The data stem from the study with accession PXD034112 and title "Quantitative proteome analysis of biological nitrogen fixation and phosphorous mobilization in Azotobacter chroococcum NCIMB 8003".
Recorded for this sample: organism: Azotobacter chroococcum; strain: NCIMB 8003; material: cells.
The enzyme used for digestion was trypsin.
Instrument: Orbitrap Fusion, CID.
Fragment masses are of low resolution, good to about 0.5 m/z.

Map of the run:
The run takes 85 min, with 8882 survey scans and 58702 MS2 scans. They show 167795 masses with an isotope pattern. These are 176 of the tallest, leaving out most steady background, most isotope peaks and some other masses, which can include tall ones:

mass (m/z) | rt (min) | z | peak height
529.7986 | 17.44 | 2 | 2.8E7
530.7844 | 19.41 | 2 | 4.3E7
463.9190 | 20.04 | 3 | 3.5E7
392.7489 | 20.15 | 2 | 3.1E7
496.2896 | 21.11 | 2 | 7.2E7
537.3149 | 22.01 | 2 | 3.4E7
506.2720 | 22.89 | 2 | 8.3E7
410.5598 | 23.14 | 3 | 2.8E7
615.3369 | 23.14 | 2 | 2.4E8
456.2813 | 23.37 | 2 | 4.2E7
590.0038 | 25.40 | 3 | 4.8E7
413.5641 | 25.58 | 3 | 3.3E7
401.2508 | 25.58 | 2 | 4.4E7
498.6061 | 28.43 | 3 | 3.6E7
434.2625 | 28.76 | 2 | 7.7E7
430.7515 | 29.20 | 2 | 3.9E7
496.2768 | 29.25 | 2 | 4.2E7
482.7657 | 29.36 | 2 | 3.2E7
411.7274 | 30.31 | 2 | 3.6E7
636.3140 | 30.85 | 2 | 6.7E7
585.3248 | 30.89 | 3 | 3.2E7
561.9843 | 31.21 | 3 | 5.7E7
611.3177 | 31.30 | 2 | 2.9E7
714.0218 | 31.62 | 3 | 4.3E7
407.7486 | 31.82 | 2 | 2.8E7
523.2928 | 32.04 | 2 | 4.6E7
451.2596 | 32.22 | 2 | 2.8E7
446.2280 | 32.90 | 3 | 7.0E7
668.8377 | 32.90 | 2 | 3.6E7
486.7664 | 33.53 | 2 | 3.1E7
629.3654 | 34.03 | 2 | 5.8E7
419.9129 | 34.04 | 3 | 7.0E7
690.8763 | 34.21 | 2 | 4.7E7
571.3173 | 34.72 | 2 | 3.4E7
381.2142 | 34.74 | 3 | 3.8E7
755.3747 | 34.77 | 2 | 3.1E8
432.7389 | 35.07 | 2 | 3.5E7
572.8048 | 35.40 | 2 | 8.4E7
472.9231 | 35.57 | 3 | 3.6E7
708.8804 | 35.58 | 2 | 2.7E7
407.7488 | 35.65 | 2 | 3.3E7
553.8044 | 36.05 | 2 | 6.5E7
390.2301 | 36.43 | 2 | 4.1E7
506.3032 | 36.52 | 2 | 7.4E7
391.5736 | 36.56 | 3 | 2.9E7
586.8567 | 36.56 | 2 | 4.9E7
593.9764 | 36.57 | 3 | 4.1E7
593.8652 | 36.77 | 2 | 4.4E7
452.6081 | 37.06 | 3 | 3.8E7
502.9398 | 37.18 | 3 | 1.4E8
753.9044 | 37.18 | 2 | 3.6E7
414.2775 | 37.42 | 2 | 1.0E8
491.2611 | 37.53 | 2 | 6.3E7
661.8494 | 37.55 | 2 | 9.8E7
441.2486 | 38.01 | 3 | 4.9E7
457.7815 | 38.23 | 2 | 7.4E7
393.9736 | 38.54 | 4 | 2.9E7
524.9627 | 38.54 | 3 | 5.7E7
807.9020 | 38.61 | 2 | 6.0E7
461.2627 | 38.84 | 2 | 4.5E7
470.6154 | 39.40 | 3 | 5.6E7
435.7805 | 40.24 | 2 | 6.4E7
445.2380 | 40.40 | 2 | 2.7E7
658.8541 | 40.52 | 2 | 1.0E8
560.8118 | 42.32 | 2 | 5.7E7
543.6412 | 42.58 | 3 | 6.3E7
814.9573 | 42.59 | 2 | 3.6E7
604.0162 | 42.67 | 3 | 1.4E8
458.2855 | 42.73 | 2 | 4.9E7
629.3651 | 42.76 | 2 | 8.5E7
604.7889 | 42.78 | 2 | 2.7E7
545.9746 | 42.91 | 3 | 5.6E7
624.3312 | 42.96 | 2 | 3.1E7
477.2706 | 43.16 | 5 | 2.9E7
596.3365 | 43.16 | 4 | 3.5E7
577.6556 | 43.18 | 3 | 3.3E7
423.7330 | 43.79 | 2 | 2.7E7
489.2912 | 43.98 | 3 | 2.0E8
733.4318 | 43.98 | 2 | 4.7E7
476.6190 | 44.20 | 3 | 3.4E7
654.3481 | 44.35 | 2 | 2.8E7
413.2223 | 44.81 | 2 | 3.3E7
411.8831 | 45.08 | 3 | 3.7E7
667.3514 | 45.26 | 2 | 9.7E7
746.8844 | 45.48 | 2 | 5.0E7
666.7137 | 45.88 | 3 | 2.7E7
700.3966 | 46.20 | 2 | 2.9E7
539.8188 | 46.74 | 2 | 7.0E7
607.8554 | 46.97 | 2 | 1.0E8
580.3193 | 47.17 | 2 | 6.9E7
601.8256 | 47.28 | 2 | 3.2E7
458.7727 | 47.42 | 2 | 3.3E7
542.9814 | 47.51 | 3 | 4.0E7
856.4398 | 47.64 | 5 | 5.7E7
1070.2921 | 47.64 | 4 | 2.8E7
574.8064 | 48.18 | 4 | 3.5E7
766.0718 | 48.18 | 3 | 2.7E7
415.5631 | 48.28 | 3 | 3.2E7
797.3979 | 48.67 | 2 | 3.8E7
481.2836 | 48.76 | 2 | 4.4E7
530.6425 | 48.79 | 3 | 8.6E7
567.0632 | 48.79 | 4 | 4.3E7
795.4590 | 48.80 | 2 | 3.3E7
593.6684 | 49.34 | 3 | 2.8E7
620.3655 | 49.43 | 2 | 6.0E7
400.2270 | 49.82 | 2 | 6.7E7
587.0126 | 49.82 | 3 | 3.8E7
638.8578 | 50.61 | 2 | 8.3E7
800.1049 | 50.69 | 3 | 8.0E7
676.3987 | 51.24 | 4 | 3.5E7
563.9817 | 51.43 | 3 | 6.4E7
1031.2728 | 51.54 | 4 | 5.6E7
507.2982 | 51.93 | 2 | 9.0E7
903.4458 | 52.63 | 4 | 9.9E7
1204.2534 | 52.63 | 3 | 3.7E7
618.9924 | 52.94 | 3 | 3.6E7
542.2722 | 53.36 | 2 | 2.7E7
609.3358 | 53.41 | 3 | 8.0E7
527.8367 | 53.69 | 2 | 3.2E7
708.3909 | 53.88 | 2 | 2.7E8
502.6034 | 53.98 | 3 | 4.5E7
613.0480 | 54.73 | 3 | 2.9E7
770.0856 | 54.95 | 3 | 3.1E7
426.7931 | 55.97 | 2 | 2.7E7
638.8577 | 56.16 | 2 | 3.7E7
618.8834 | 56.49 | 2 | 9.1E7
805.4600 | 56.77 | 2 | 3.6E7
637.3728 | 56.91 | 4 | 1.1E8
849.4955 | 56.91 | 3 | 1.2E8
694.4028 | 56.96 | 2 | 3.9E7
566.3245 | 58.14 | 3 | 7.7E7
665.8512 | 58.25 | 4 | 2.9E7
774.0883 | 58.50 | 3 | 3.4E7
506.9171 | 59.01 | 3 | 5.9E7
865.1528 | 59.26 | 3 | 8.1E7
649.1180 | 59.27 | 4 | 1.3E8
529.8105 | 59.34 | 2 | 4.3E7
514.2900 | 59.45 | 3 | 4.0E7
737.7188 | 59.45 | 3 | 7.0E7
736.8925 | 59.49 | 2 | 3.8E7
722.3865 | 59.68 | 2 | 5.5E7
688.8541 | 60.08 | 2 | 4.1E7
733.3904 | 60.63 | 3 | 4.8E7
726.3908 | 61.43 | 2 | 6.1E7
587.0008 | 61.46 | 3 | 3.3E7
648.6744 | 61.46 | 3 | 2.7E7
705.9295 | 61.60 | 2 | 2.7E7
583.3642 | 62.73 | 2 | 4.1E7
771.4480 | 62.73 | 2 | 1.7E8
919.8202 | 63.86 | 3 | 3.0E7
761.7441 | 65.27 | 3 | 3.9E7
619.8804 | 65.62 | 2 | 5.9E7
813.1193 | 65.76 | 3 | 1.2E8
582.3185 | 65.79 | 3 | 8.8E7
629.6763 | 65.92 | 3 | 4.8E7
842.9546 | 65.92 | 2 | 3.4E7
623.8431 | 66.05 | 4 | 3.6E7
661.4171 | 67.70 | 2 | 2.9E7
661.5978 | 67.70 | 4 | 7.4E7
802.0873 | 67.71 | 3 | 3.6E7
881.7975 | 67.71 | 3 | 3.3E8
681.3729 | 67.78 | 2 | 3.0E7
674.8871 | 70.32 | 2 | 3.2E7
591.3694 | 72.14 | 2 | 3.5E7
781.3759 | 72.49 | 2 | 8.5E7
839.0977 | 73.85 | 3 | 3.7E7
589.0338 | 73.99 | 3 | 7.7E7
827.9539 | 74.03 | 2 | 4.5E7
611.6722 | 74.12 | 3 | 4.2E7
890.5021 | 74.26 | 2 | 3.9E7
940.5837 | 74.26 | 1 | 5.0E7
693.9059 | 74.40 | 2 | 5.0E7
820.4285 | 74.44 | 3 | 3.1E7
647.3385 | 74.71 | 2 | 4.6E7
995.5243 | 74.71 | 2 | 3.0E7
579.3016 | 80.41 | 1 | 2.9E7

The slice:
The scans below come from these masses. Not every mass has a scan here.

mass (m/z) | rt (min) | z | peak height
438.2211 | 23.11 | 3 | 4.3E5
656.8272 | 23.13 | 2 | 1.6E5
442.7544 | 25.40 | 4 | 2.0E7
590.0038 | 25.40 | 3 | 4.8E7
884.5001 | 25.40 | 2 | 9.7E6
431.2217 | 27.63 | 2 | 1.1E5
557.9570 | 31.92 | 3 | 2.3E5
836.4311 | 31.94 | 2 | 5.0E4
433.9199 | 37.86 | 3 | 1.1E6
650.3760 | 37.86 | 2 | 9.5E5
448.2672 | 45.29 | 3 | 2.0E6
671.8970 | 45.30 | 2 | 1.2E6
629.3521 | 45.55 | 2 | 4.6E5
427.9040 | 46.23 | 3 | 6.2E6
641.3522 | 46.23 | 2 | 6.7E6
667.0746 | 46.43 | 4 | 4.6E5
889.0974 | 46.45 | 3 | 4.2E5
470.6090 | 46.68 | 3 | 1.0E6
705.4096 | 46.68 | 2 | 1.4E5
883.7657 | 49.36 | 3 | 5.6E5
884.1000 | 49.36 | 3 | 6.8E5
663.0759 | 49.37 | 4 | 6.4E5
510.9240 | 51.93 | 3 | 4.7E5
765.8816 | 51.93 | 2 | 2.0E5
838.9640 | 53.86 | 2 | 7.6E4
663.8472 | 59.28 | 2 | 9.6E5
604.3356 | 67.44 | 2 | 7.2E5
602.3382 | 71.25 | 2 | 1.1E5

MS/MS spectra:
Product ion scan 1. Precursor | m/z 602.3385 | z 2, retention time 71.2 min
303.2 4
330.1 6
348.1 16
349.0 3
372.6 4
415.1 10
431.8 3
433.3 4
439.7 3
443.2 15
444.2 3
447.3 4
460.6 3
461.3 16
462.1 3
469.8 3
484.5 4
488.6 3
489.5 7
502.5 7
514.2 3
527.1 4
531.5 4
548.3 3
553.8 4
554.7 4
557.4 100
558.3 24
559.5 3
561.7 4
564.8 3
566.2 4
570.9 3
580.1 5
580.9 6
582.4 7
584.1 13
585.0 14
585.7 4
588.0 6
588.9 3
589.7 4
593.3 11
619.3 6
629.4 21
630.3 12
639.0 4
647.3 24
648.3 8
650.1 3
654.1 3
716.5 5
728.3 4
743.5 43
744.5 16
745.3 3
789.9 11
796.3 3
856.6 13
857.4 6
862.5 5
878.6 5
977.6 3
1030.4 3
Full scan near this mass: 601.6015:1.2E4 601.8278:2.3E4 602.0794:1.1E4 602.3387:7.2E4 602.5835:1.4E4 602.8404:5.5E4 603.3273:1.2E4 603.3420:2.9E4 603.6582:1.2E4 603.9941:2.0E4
Marked peaks: 557.4 (y5), 743.5 (y6 +W), 856.6 (y7 +L), 348.1 (b3 +EAF), 461.3 (b4 +L), 647.3 (b5 +W), 744.5 (b6 +P), 330.1 (b3-H2O), 443.2 (b4-H2O), 629.4 (b5-H2O), 433.3 (a4), 619.3 (a5), 593.3 (p-H2O++), 444.2 (b4-H2O iso1), 462.1 (b4 iso1), 558.3 (y5 iso1), 648.3 (b5 iso1), 745.3 (b6 iso1), 857.4 (y7 iso1)
Putative peptide: EAFLWPTIAR
Reliability: 0.99

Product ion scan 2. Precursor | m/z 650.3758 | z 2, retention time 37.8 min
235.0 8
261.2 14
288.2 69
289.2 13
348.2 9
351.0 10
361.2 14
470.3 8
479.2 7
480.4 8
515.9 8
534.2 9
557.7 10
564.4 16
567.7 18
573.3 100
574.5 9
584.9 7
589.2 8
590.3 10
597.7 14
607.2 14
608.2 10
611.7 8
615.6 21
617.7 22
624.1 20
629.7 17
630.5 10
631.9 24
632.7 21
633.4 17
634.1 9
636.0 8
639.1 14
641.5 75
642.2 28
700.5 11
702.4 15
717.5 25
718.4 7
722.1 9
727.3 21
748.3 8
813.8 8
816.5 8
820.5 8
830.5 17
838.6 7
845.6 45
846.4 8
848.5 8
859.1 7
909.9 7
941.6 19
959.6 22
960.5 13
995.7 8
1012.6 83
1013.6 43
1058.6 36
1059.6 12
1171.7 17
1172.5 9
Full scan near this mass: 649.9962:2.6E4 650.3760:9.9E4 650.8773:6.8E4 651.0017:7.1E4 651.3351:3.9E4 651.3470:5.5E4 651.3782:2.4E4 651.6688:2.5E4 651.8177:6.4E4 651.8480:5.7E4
Marked peaks: 288.2 (y2 +LR), 573.3 (y5 +GLD), 702.4 (y6 +E), 830.5 (y7 +Q), 959.6 (y8 +E), 480.4 (y8++), 1058.6 (y9 +V), 1171.7 (y10 +I), 470.3 (b4), 727.3 (b6 +QE), 1012.6 (b9 +GLD), 641.5 (p-H2O++), 574.5 (y5 iso1), 960.5 (y8 iso1), 1013.6 (b9 iso1), 1059.6 (y9 iso1), 1172.5 (y10 iso1)
Putative peptide: KIVEQEGLDLR
Reliability: 0.99

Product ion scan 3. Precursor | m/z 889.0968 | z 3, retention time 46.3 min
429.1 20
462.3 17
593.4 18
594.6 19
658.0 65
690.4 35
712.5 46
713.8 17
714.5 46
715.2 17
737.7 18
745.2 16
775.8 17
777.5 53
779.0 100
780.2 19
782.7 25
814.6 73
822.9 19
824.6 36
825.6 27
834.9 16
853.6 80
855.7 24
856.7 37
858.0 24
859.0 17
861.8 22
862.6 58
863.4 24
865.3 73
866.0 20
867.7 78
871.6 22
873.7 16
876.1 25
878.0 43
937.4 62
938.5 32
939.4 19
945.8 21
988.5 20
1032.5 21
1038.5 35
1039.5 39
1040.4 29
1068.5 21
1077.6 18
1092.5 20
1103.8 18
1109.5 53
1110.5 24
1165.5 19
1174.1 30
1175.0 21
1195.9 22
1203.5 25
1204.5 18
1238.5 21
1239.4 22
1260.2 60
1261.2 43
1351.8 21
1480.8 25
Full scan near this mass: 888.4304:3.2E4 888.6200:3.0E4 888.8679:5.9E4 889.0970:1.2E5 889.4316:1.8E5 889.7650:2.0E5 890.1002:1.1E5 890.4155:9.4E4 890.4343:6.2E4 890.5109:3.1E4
Marked peaks: 690.4 (y6), 777.5 (y7 +S), 937.4 (y8 +C(cam)), 1038.5 (y9 +T), 1109.5 (y10 +A), 1238.5 (y11 +E), 1351.8 (y12 +I), 1480.8 (y13 +E), 1195.9 (y21++), 712.5 (b6), 593.4 (b10++), 658.0 (b11++ +E), 714.5 (b12++ +I), 779.0 (b13++ +E), 814.6 (b14++ +A), 865.3 (b15++ +T), 988.5 (b17++ +C(cam)S), 1203.5 (b21++), 1092.5 (y10-NH3), 462.3 (b4 or b8++), 1068.5 (b18++ or b9-H2O), 938.5 (y8 iso1), 1110.5 (y10 iso1)
Putative peptide: M(ox)KADIHPNYVEIEATC(cam)SC(cam)GNVIK
Reliability: 0.99

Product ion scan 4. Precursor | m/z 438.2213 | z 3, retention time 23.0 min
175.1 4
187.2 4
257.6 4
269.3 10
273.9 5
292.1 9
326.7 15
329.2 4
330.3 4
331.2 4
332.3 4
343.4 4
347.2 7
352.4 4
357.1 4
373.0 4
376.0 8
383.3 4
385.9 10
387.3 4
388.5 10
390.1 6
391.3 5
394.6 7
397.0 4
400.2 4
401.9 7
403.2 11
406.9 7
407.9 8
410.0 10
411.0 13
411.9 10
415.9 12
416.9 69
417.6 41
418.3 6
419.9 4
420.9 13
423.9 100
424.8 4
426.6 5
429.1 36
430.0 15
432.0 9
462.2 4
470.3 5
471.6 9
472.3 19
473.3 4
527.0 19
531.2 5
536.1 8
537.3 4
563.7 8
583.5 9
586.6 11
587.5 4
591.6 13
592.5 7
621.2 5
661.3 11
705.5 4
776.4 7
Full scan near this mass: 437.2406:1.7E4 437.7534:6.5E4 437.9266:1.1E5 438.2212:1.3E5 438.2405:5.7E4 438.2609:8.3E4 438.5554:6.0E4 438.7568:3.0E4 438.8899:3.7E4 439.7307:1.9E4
Marked peaks: 175.1 (y1 +R), 269.3 (y4++ +FSK), 326.7 (y5++ +D), 527.0 (y8++ +ERD), 583.5 (y9++ +L), 661.3 (b5), 776.4 (b6 +D), 388.5 (b6++)
Putative peptide: M(ox)LERDDFSKR
Reliability: 0.90

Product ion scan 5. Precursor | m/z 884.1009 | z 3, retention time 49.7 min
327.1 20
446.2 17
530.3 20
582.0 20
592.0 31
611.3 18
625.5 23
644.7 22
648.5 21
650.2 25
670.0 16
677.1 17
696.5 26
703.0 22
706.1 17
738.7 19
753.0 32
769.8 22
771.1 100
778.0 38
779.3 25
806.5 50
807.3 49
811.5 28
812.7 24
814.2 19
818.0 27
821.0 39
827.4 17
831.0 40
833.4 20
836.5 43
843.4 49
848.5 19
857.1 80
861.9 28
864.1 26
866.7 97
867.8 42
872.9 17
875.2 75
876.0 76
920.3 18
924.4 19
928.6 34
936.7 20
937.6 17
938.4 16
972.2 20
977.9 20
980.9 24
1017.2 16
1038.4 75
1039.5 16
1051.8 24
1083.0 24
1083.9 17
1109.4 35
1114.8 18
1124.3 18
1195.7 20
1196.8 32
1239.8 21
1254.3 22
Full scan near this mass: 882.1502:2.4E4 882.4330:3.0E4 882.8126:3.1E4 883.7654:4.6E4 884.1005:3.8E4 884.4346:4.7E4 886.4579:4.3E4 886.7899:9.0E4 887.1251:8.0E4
Marked peaks: 530.3 (y5), 1038.4 (y9), 1109.4 (y10 +A), 977.9 (y17++), 446.2 (b4), 650.2 (b11++), 706.1 (b12++ +I), 771.1 (b13++ +E), 806.5 (b14++ +A), 857.1 (b15++ +T), 936.7 (b16++ +C(cam)), 980.9 (b17++ +S), 1195.7 (y21++ or b21++), 1039.5 (y9 iso1)
Putative peptide: MKADIHPNYVEIEATC(cam)SC(cam)GNVIK with an M+1 precursor
Reliability: 0.98

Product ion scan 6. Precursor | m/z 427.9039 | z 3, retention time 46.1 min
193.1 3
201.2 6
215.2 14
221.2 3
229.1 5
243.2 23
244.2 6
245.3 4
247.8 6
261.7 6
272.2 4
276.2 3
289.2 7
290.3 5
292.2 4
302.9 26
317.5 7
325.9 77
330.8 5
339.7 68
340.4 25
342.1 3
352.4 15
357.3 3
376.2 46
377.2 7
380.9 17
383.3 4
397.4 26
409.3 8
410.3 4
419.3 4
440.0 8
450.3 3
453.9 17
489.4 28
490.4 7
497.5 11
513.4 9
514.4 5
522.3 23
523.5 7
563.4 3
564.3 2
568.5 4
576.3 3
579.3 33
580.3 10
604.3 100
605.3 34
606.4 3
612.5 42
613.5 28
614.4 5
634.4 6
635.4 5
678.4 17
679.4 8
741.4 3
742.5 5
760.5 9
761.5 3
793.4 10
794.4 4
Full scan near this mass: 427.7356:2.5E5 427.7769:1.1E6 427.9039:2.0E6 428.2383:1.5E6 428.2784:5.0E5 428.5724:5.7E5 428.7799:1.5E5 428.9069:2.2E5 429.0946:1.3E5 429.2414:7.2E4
Marked peaks: 289.2 (y3 +AAK), 376.2 (y4 +S), 489.4 (y5 +I), 604.3 (y6 +D), 302.9 (y6++), 352.4 (y7++ +V), 760.5 (y8 +G), 380.9 (y8++), 409.3 (b4), 522.3 (b5 +L), 579.3 (b6 +G), 678.4 (b7 +V), 339.7 (b7++), 793.4 (b8 +D), 397.4 (b8++), 453.9 (b9++ +I), 497.5 (b10++ +S), 201.2 (y2-NH3), 272.2 (y3-NH3), 377.2 (y4 iso1), 490.4 (y5 iso1), 523.5 (b5 iso1), 580.3 (b6 iso1), 605.3 (y6 iso1), 679.4 (b7 iso1), 761.5 (y8 iso1), 794.4 (b8 iso1)
Putative peptide: GHDVLGVDISAAK
Reliability: 0.95
Could also be: GHEVVGVDISAAK [0.05]
Another sequence also explains some of the peaks.

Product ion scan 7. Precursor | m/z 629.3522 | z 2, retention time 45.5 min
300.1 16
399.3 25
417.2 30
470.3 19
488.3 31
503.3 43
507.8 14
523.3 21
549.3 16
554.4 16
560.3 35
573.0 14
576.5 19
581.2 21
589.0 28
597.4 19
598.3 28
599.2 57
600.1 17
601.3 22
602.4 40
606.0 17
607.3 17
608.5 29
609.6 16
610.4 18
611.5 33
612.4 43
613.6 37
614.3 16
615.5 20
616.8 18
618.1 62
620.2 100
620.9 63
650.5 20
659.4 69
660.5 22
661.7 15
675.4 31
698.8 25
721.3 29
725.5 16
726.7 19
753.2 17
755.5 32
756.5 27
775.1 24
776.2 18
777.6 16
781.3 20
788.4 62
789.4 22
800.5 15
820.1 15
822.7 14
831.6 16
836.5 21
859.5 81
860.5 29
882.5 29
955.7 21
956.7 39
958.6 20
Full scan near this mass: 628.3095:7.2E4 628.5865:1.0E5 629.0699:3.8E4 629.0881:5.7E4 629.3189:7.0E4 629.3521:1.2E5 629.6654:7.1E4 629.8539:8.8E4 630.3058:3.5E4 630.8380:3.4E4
Marked peaks: 503.3 (y4), 602.4 (y5 +V), 659.4 (y6 +G), 788.4 (y7 +E), 859.5 (y8 +A), 958.6 (y9 +V), 573.0 (y11++ +GE), 300.1 (b3 +LGE), 399.3 (b4 +V), 470.3 (b5 +A), 755.5 (b8 +EGV), 620.2 (p-H2O++), 660.5 (y6 iso1), 789.4 (y7 iso1), 860.5 (y8 iso1)
Putative peptide: LGEVAEGVNTLR
Reliability: 0.99

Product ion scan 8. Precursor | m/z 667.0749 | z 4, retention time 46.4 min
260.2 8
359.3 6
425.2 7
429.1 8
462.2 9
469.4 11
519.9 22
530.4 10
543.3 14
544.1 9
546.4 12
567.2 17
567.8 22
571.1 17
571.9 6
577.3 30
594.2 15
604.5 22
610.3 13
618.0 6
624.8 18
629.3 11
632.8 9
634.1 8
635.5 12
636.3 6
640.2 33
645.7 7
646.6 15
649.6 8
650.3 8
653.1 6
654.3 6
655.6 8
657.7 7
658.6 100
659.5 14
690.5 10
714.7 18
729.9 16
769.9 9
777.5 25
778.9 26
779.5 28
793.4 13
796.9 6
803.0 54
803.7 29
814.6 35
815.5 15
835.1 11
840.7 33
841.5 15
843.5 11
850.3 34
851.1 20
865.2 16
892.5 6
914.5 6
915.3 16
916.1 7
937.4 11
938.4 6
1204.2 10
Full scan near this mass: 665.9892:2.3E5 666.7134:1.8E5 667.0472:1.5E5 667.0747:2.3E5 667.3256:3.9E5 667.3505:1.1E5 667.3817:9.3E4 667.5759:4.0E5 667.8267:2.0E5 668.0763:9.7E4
The same neutral mass as scan 3, in a different charge state and at about the same time. Shared peaks include scan 3's b11++, b12++, b13++, b14++, b15++, y6, y7 and y8.
Marked peaks: 260.2 (y2 +IK), 359.3 (y3 +V), 530.4 (y5 +GN), 690.5 (y6 +C(cam)), 777.5 (y7 +S), 937.4 (y8 +C(cam)), 469.4 (y8++), 462.2 (b4), 544.1 (b9++), 657.7 (b11++ +VE), 714.7 (b12++ +I), 778.9 (b13++ +E), 814.6 (b14++ +A), 865.2 (b15++ +T), 577.3 (b15+++), 803.0 (b21+++), 840.7 (b22+++ +I), 519.9 (y9++ or b13+++), 769.9 (b13-H2O++ or b20+++), 938.4 (y8 iso1)
Putative peptide: M(ox)KADIHPNYVEIEATC(cam)SC(cam)GNVIK
Reliability: 0.99

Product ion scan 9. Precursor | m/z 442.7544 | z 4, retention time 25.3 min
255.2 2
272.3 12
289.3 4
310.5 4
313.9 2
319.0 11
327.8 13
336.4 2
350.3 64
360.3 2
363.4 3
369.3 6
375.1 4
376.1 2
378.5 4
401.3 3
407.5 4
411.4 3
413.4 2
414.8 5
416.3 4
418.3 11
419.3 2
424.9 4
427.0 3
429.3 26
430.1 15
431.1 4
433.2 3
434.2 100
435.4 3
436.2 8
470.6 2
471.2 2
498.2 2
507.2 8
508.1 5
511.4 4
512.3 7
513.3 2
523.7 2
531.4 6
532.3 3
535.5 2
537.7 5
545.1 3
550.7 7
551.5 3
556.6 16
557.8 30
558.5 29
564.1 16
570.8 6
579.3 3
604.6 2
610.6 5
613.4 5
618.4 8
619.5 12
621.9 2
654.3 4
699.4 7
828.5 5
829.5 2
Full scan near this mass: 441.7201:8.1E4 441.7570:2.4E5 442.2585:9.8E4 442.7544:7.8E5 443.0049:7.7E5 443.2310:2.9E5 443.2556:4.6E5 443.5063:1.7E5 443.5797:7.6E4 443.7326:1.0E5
Marked peaks: 289.3 (y3 +AAK), 418.3 (y4 +E), 531.4 (y5 +I), 618.4 (y6 +S), 828.5 (y8 +PI), 557.8 (y11++ +TGK), 621.9 (y12++ +Q), 556.6 (y16+++), 429.3 (b4), 654.3 (b6 +PQ), 327.8 (b6++), 619.5 (b12++), 272.3 (y3-NH3), 419.3 (y4 iso1), 532.3 (y5 iso1), 829.5 (y8 iso1)
Putative peptide: TGRNPQTGKPISIEAAK
Reliability: 0.99

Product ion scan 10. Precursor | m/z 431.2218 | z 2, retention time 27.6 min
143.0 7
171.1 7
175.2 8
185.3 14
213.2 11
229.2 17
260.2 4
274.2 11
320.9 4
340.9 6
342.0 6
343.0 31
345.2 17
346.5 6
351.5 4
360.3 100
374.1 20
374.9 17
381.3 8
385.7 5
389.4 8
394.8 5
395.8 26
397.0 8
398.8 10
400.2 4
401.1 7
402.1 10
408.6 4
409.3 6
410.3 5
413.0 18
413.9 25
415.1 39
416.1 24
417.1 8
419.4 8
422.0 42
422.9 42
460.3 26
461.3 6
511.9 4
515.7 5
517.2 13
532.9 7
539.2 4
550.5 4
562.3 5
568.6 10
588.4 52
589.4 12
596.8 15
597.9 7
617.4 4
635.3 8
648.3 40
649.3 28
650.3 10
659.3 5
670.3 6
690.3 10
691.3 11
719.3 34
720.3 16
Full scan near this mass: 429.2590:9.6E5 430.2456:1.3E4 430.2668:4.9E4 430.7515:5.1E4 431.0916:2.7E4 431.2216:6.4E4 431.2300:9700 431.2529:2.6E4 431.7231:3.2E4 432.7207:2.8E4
Marked peaks: 175.2 (y1 +R), 345.2 (y3 +GL), 460.3 (y4 +D), 588.4 (y5 +Q), 719.3 (y6 +M), 360.3 (y6++), 395.8 (y7++ +A), 143.0 (b2 +AA), 274.2 (b3 +M), 402.1 (b4 +Q), 517.2 (b5 +D), 670.3 (b7-NH3), 422.0 (p-H2O++), 461.3 (y4 iso1), 589.4 (y5 iso1), 720.3 (y6 iso1)
Putative peptide: AAMQDGLR
Reliability: 0.90

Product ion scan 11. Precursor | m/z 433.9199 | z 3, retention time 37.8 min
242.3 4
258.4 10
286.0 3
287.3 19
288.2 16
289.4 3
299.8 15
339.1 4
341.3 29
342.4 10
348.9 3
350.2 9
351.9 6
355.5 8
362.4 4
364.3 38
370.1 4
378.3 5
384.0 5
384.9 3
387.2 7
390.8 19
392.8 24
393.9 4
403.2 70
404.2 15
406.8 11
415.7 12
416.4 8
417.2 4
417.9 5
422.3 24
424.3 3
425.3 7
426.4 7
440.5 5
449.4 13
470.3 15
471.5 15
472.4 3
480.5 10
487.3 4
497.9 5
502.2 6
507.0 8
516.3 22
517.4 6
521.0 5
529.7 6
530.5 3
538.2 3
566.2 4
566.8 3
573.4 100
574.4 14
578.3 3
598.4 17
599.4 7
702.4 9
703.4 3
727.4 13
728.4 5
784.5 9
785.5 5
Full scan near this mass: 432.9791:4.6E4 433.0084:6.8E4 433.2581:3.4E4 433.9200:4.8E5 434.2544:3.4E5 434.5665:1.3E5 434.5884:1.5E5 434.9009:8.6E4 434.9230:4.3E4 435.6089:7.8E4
Same neutral mass as scan 2, in a different charge state and at about the same time. Recurring here: that scan's b4, b6, y2, y5, y6 and y8++.
Marked peaks: 288.2 (y2 +LR), 403.2 (y3 +D), 516.3 (y4 +L), 573.4 (y5 +G), 287.3 (y5++), 702.4 (y6 +E), 351.9 (y6++), 415.7 (y7++ +Q), 480.5 (y8++ +E), 242.3 (b2 +KI), 341.3 (b3 +V), 470.3 (b4 +E), 598.4 (b5 +Q), 299.8 (b5++), 727.4 (b6 +E), 364.3 (b6++), 784.5 (b7 +G), 392.8 (b7++), 449.4 (b8++ +L), 507.0 (b9++ +D), 404.2 (y3 iso1), 517.4 (y4 iso1), 574.4 (y5 iso1), 599.4 (b5 iso1), 703.4 (y6 iso1), 728.4 (b6 iso1), 785.5 (b7 iso1)
Putative peptide: KIVEQEGLDLR
Reliability: 0.99

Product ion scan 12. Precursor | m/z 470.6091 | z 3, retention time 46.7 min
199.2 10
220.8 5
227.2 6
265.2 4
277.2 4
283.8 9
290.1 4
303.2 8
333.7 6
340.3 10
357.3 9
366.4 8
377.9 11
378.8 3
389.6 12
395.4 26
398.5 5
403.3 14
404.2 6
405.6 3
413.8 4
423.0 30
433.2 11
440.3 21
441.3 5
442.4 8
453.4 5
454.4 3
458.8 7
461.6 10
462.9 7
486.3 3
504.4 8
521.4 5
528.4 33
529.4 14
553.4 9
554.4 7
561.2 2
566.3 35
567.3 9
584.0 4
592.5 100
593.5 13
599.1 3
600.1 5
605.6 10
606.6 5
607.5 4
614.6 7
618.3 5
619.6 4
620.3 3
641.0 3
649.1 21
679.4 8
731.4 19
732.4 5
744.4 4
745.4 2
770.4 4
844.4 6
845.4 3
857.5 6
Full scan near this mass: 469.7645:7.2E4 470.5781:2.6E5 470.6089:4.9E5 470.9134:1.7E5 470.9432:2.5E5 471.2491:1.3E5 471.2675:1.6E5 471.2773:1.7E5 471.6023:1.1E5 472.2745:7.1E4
Marked peaks: 303.2 (y2 +QR), 440.3 (y3 +H), 553.4 (y4 +L), 333.7 (y5++ +L), 398.5 (y6++ +E), 528.4 (y8++ +ME), 592.5 (y9++ +K), 395.4 (y9+++), 649.1 (y10++ +L), 433.2 (y10+++), 227.2 (b2 +LL), 486.3 (b4 +KM), 744.4 (b6 +EE), 857.5 (b7 +L), 199.2 (a2), 441.3 (y3 iso1), 745.4 (b6 iso1)
Putative peptide: LLKMEELLHQR
Reliability: 0.99

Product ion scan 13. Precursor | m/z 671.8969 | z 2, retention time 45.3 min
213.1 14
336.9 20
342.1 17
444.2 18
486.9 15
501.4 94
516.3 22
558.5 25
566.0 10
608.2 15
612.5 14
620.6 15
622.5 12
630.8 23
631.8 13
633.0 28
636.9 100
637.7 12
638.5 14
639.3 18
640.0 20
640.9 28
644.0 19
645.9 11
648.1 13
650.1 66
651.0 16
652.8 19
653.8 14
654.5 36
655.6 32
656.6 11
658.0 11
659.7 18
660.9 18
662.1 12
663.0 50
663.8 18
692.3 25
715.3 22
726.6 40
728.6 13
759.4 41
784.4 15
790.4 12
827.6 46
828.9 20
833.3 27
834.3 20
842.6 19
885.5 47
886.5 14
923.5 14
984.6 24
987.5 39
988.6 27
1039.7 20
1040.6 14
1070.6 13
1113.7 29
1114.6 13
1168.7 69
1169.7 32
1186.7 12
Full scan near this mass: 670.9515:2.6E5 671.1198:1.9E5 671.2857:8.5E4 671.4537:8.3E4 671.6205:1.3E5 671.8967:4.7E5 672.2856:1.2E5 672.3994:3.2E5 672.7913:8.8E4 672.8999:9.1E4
Marked peaks: 516.3 (y4), 336.9 (y5++ +R), 501.4 (y8++ +VTE), 566.0 (y9++ +E), 622.5 (y10++ +L), 213.1 (b2 +VL), 342.1 (b3 +E), 827.6 (b7), 1039.7 (b9 +LV), 1168.7 (b10 +E), 984.6 (y8-NH3), 1113.7 (y9-NH3), 663.0 (p-H2O++), 1040.6 (b9 iso1), 1114.6 (y9-NH3 iso1), 1169.7 (b10 iso1)
Putative peptide: VLEVTERLVER
Reliability: 0.95

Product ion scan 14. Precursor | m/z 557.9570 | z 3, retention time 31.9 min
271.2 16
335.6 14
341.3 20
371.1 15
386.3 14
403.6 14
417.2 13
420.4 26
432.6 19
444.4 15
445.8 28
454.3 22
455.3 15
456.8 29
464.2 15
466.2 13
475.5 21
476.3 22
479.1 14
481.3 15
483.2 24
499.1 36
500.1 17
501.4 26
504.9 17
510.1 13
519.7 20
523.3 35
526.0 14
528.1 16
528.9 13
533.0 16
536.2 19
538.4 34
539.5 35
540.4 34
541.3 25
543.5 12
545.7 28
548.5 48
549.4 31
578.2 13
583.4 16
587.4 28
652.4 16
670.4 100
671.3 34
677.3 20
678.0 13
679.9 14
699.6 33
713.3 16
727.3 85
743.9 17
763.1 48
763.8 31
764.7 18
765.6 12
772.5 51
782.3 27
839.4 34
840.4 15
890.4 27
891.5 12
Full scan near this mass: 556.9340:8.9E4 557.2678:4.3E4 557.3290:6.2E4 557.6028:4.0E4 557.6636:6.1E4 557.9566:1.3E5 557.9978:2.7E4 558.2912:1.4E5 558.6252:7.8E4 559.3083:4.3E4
Marked peaks: 341.3 (y3 +GHK), 454.3 (y4 +L), 583.4 (y5 +E), 670.4 (y6 +S), 417.2 (y7++ +Y), 890.4 (y8 +G), 445.8 (y8++), 587.4 (y11++ +GPE), 772.5 (y14++ +EQL), 386.3 (b3 +KEQ), 782.3 (b7), 839.4 (b8 +G), 420.4 (b8++), 652.4 (y6-H2O), 481.3 (b4-H2O), 671.3 (y6 iso1), 840.4 (b8 iso1), 891.5 (y8 iso1)
Putative peptide: KEQLGPEGYSELGHK
Reliability: 0.99

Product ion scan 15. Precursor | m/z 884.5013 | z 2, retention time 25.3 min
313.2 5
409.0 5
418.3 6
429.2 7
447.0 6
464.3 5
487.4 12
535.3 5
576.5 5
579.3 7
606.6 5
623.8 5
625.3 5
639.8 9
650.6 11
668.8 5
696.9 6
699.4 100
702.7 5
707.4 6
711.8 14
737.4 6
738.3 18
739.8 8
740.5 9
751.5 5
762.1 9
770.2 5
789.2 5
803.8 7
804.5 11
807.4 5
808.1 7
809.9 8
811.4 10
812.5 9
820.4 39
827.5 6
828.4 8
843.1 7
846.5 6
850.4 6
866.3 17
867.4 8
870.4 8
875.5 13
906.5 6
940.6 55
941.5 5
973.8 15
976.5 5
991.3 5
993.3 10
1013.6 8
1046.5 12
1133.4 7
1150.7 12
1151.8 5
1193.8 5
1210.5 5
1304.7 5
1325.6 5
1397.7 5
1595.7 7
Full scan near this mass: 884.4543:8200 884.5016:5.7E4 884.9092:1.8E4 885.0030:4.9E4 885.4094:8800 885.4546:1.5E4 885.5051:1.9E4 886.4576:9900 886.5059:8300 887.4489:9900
The same neutral mass as scan 9, in a different charge state and at about the same time. Recurring here: that scan's b4, y4 and y8.
Marked peaks: 418.3 (y4), 828.4 (y8), 1013.6 (y10 +GK), 429.2 (b4), 940.6 (b9), 1150.7 (b11 +PI), 740.5 (b14++ +SIE), 737.4 (b7-H2O), 738.3 (b7-NH3), 811.4 (b16++ or y8-NH3), 875.5 (p-H2O++), 941.5 (b9 iso1), 1151.8 (b11 iso1)
Putative peptide: TGRNPQTGKPISIEAAK
Reliability: 0.99

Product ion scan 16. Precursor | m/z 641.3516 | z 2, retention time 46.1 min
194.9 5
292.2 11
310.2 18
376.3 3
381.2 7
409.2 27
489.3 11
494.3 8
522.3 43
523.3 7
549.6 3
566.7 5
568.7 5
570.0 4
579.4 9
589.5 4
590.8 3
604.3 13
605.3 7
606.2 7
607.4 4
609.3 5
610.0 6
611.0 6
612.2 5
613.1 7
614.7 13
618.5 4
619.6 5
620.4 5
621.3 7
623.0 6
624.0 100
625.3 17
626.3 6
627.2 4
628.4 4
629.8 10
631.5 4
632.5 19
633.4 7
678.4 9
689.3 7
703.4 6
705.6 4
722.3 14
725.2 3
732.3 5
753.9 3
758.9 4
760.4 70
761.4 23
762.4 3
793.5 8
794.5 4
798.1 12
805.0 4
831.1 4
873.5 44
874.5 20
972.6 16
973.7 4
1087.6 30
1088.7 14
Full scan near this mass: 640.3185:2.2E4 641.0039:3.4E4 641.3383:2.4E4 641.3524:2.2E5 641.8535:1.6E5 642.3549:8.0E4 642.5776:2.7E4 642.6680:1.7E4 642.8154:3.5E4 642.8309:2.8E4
The same neutral mass as scan 6, at another charge and at about the same time. Recurring here: that scan's b5, b6, b7, b8, y4, y5, y6 and y8.
Marked peaks: 376.3 (y4), 489.3 (y5 +I), 604.3 (y6 +D), 703.4 (y7 +V), 760.4 (y8 +G), 873.5 (y9 +L), 972.6 (y10 +V), 1087.6 (y11 +D), 310.2 (b3 +GHD), 409.2 (b4 +V), 522.3 (b5 +L), 579.4 (b6 +G), 678.4 (b7 +V), 793.5 (b8 +D), 292.2 (b3-H2O), 381.2 (a4), 494.3 (a5), 632.5 (p-H2O++), 523.3 (b5 iso1), 761.4 (y8 iso1), 794.5 (b8 iso1), 874.5 (y9 iso1), 973.7 (y10 iso1), 1088.7 (y11 iso1)
Putative peptide: GHDVLGVDISAAK
Reliability: 0.99

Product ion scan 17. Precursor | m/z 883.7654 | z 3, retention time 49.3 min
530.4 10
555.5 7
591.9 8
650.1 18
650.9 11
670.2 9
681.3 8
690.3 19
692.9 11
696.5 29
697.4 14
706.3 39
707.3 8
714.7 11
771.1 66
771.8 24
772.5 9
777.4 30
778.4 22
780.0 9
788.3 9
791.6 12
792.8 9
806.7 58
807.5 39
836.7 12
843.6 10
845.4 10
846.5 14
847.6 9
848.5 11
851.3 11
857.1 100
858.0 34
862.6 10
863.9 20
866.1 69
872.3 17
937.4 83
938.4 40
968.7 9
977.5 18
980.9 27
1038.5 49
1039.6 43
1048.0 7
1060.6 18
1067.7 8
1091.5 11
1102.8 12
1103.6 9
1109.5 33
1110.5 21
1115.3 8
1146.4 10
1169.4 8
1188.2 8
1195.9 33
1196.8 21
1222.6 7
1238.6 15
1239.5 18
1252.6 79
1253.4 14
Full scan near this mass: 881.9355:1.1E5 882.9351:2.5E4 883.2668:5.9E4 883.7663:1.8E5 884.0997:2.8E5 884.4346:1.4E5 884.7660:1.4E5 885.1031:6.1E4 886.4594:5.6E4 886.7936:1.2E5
Relative to scan 3, this peptide measures about 15.99 Da lighter. Recurring here: scan 3's y6, y7, y8, y9, y10 and y11. Moved by the same mass, divided by the ion's charge: that scan's b6 to 696.5, b11++ to 650.1, b12++ to 706.3, b13++ to 771.1, b14++ to 806.7.
Marked peaks: 530.4 (y5), 690.3 (y6 +C(cam)), 777.4 (y7 +S), 937.4 (y8 +C(cam)), 1038.5 (y9 +T), 1109.5 (y10 +A), 555.5 (y10++), 1238.6 (y11 +E), 977.5 (y17++), 1102.8 (y19++ +IH), 696.5 (b6), 650.1 (b11++), 706.3 (b12++ +I), 771.1 (b13++ +E), 806.7 (b14++ +A), 857.1 (b15++ +T), 980.9 (b17++ +C(cam)S), 1060.6 (b18++ +C(cam)), 1146.4 (b20++ +GN), 1195.9 (y21++ or b21++), 697.4 (b6 iso1), 938.4 (y8 iso1), 1110.5 (y10 iso1)
Putative peptide: MKADIHPNYVEIEATC(cam)SC(cam)GNVIK
Reliability: 0.99

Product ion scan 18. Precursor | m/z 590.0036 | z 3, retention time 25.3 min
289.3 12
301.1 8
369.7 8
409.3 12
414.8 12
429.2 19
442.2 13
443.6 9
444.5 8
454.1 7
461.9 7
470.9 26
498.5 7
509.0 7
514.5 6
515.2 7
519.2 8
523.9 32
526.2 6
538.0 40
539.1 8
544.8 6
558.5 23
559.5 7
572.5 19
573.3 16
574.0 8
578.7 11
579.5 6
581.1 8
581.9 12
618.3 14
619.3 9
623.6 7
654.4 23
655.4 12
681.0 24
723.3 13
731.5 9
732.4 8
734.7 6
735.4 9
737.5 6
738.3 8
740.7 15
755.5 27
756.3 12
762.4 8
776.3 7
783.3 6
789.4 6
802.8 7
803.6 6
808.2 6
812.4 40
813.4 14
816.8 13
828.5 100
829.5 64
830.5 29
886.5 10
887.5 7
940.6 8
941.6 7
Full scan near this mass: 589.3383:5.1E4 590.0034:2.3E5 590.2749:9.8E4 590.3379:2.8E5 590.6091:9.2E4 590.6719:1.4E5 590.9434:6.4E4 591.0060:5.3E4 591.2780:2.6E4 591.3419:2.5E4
The same neutral mass as scan 9, at another charge and at about the same time. Shared peaks include that scan's b4, b6, y3, y6 and y8.
Marked peaks: 289.3 (y3 +AAK), 618.3 (y6 +SIE), 731.5 (y7 +I), 828.5 (y8 +P), 414.8 (y8++), 429.2 (b4), 526.2 (b5 +P), 654.4 (b6 +Q), 755.5 (b7 +T), 812.4 (b8 +G), 940.6 (b9 +K), 470.9 (b9++), 740.7 (b14++), 737.5 (b7-H2O), 738.3 (b7-NH3), 655.4 (b6 iso1), 756.3 (b7 iso1), 813.4 (b8 iso1), 829.5 (y8 iso1)
Putative peptide: TGRNPQTGKPISIEAAK
Reliability: 0.99

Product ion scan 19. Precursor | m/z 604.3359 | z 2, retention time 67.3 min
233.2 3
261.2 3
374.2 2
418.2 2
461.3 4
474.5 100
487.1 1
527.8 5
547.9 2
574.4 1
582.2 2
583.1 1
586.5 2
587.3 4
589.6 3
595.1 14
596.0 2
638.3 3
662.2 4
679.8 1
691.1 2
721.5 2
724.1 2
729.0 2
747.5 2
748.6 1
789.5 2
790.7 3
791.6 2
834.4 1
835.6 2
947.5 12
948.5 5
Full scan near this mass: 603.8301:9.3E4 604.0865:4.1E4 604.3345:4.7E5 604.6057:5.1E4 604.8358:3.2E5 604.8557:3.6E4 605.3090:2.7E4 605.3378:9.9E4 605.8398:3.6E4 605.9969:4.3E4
Marked peaks: 374.2 (y3 +AQR), 461.3 (y4 +S), 947.5 (y8), 474.5 (y8++), 547.9 (y9++ +F), 261.2 (b2 +LF), 747.5 (b6), 834.4 (b7 +S), 582.2 (b5-H2O), 233.2 (a2), 595.1 (p-H2O++), 948.5 (y8 iso1)
Putative peptide: LFPELFSAQR
Reliability: 0.85

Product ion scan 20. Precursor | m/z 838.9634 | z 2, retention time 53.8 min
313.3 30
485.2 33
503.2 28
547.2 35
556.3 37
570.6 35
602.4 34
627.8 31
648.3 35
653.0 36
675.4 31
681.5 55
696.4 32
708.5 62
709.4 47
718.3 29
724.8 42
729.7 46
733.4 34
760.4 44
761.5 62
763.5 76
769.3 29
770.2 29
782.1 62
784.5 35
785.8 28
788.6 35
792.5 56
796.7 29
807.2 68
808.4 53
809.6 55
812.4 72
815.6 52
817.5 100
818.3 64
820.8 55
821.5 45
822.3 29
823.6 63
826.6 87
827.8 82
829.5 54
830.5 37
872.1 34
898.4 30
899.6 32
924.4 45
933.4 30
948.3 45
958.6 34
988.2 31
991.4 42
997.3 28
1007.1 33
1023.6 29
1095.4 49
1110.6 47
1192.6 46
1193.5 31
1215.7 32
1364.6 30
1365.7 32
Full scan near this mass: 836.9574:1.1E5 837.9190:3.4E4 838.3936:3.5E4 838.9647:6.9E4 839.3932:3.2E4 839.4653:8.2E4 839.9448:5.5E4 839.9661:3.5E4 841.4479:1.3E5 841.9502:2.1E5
Marked peaks: 503.2 (y4), 602.4 (y5 +V), 829.5 (y7 +NL), 958.6 (y8 +E), 1192.6 (y10 +AY), 1364.6 (y12 +GD), 313.3 (b3 +KAL), 485.2 (b5 +GD), 556.3 (b6 +A), 1193.5 (y10 iso1), 1365.7 (y12 iso1)
Putative peptide: KALGDAYENLVQTVR
Reliability: 0.90

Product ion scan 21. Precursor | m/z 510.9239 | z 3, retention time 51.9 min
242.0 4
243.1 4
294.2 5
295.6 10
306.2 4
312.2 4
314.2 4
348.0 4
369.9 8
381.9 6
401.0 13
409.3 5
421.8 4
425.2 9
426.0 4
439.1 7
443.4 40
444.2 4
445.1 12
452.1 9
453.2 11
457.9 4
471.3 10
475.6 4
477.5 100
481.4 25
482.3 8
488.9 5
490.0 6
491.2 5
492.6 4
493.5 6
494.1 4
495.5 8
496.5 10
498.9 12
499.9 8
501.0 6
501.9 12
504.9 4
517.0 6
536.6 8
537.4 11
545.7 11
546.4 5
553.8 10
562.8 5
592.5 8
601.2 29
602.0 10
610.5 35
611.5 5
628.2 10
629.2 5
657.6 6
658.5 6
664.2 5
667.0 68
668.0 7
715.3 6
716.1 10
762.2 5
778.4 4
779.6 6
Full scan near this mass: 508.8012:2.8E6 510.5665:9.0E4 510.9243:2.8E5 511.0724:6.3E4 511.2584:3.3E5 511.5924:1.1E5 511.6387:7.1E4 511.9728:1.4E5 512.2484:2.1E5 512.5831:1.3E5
Marked peaks: 306.2 (y2 +MR), 453.2 (y3 +F), 295.6 (y4++ +H), 762.2 (y6 +GD), 425.2 (y7++ +S), 545.7 (y9++ +QL), 610.5 (y10++ +E), 667.0 (y11++ +L), 445.1 (y11+++), 477.5 (y12+++ +P), 312.2 (b3 +TPL), 471.3 (b9++), 294.2 (b3-H2O)
Putative peptide: TPLEQLSGDHFMR
Reliability: 0.99

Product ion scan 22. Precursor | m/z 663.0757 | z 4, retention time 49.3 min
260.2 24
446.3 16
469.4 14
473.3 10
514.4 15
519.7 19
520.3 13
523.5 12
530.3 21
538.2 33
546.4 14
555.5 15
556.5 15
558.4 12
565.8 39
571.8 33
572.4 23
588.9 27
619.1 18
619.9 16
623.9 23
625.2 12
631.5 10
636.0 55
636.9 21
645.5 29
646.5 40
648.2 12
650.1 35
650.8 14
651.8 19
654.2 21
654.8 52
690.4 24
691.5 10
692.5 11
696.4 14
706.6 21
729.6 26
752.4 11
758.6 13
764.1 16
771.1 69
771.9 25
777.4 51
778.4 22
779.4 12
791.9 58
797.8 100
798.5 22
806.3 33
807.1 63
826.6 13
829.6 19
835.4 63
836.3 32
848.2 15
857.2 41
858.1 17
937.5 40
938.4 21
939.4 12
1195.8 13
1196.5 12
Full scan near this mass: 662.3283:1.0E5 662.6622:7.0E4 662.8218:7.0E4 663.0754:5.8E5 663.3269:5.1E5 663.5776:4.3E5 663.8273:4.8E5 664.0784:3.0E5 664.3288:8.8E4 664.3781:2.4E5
Same neutral mass as scan 17, in a different charge state and at about the same time. Shared peaks include that scan's b13++, b14++, b15++, y5, y6, y7, y8 and y10++.
Marked peaks: 473.3 (y4), 530.3 (y5 +G), 690.4 (y6 +C(cam)), 777.4 (y7 +S), 937.5 (y8 +C(cam)), 469.4 (y8++), 555.5 (y10++ +AT), 446.3 (b4), 696.4 (b6 +IH), 650.1 (b11++), 706.6 (b12++ +I), 771.1 (b13++ +E), 806.3 (b14++ +A), 538.2 (b14+++), 857.2 (b15++ +T), 571.8 (b15+++), 835.4 (b22+++), 848.2 (b15-H2O++), 260.2 (y2 or b2), 1195.8 (y21++ or b21++), 691.5 (y6 iso1), 778.4 (y7 iso1), 938.4 (y8 iso1)
Putative peptide: MKADIHPNYVEIEATC(cam)SC(cam)GNVIK
Reliability: 0.99

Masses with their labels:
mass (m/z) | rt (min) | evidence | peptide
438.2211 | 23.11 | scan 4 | M(ox)LERDDFSKR
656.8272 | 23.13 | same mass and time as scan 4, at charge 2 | M(ox)LERDDFSKR
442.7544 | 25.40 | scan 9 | TGRNPQTGKPISIEAAK
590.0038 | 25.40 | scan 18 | TGRNPQTGKPISIEAAK
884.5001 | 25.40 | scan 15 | TGRNPQTGKPISIEAAK
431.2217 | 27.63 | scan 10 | AAMQDGLR
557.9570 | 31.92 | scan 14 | KEQLGPEGYSELGHK
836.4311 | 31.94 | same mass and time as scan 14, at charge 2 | KEQLGPEGYSELGHK
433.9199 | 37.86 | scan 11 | KIVEQEGLDLR
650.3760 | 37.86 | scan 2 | KIVEQEGLDLR
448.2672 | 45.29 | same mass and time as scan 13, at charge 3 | VLEVTERLVER
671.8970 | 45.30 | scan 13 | VLEVTERLVER
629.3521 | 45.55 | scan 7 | LGEVAEGVNTLR
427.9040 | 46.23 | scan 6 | GHDVLGVDISAAK
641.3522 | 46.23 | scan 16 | GHDVLGVDISAAK
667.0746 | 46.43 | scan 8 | M(ox)KADIHPNYVEIEATC(cam)SC(cam)GNVIK
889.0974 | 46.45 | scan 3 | M(ox)KADIHPNYVEIEATC(cam)SC(cam)GNVIK
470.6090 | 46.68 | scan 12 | LLKMEELLHQR
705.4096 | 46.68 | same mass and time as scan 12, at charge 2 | LLKMEELLHQR
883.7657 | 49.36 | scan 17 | MKADIHPNYVEIEATC(cam)SC(cam)GNVIK
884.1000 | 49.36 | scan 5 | MKADIHPNYVEIEATC(cam)SC(cam)GNVIK with an M+1 precursor
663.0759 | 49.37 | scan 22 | MKADIHPNYVEIEATC(cam)SC(cam)GNVIK
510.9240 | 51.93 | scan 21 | TPLEQLSGDHFMR
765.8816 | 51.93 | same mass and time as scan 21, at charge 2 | TPLEQLSGDHFMR
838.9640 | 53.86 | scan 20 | KALGDAYENLVQTVR
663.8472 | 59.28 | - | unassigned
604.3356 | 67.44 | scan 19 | LFPELFSAQR
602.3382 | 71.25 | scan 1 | EAFLWPTIAR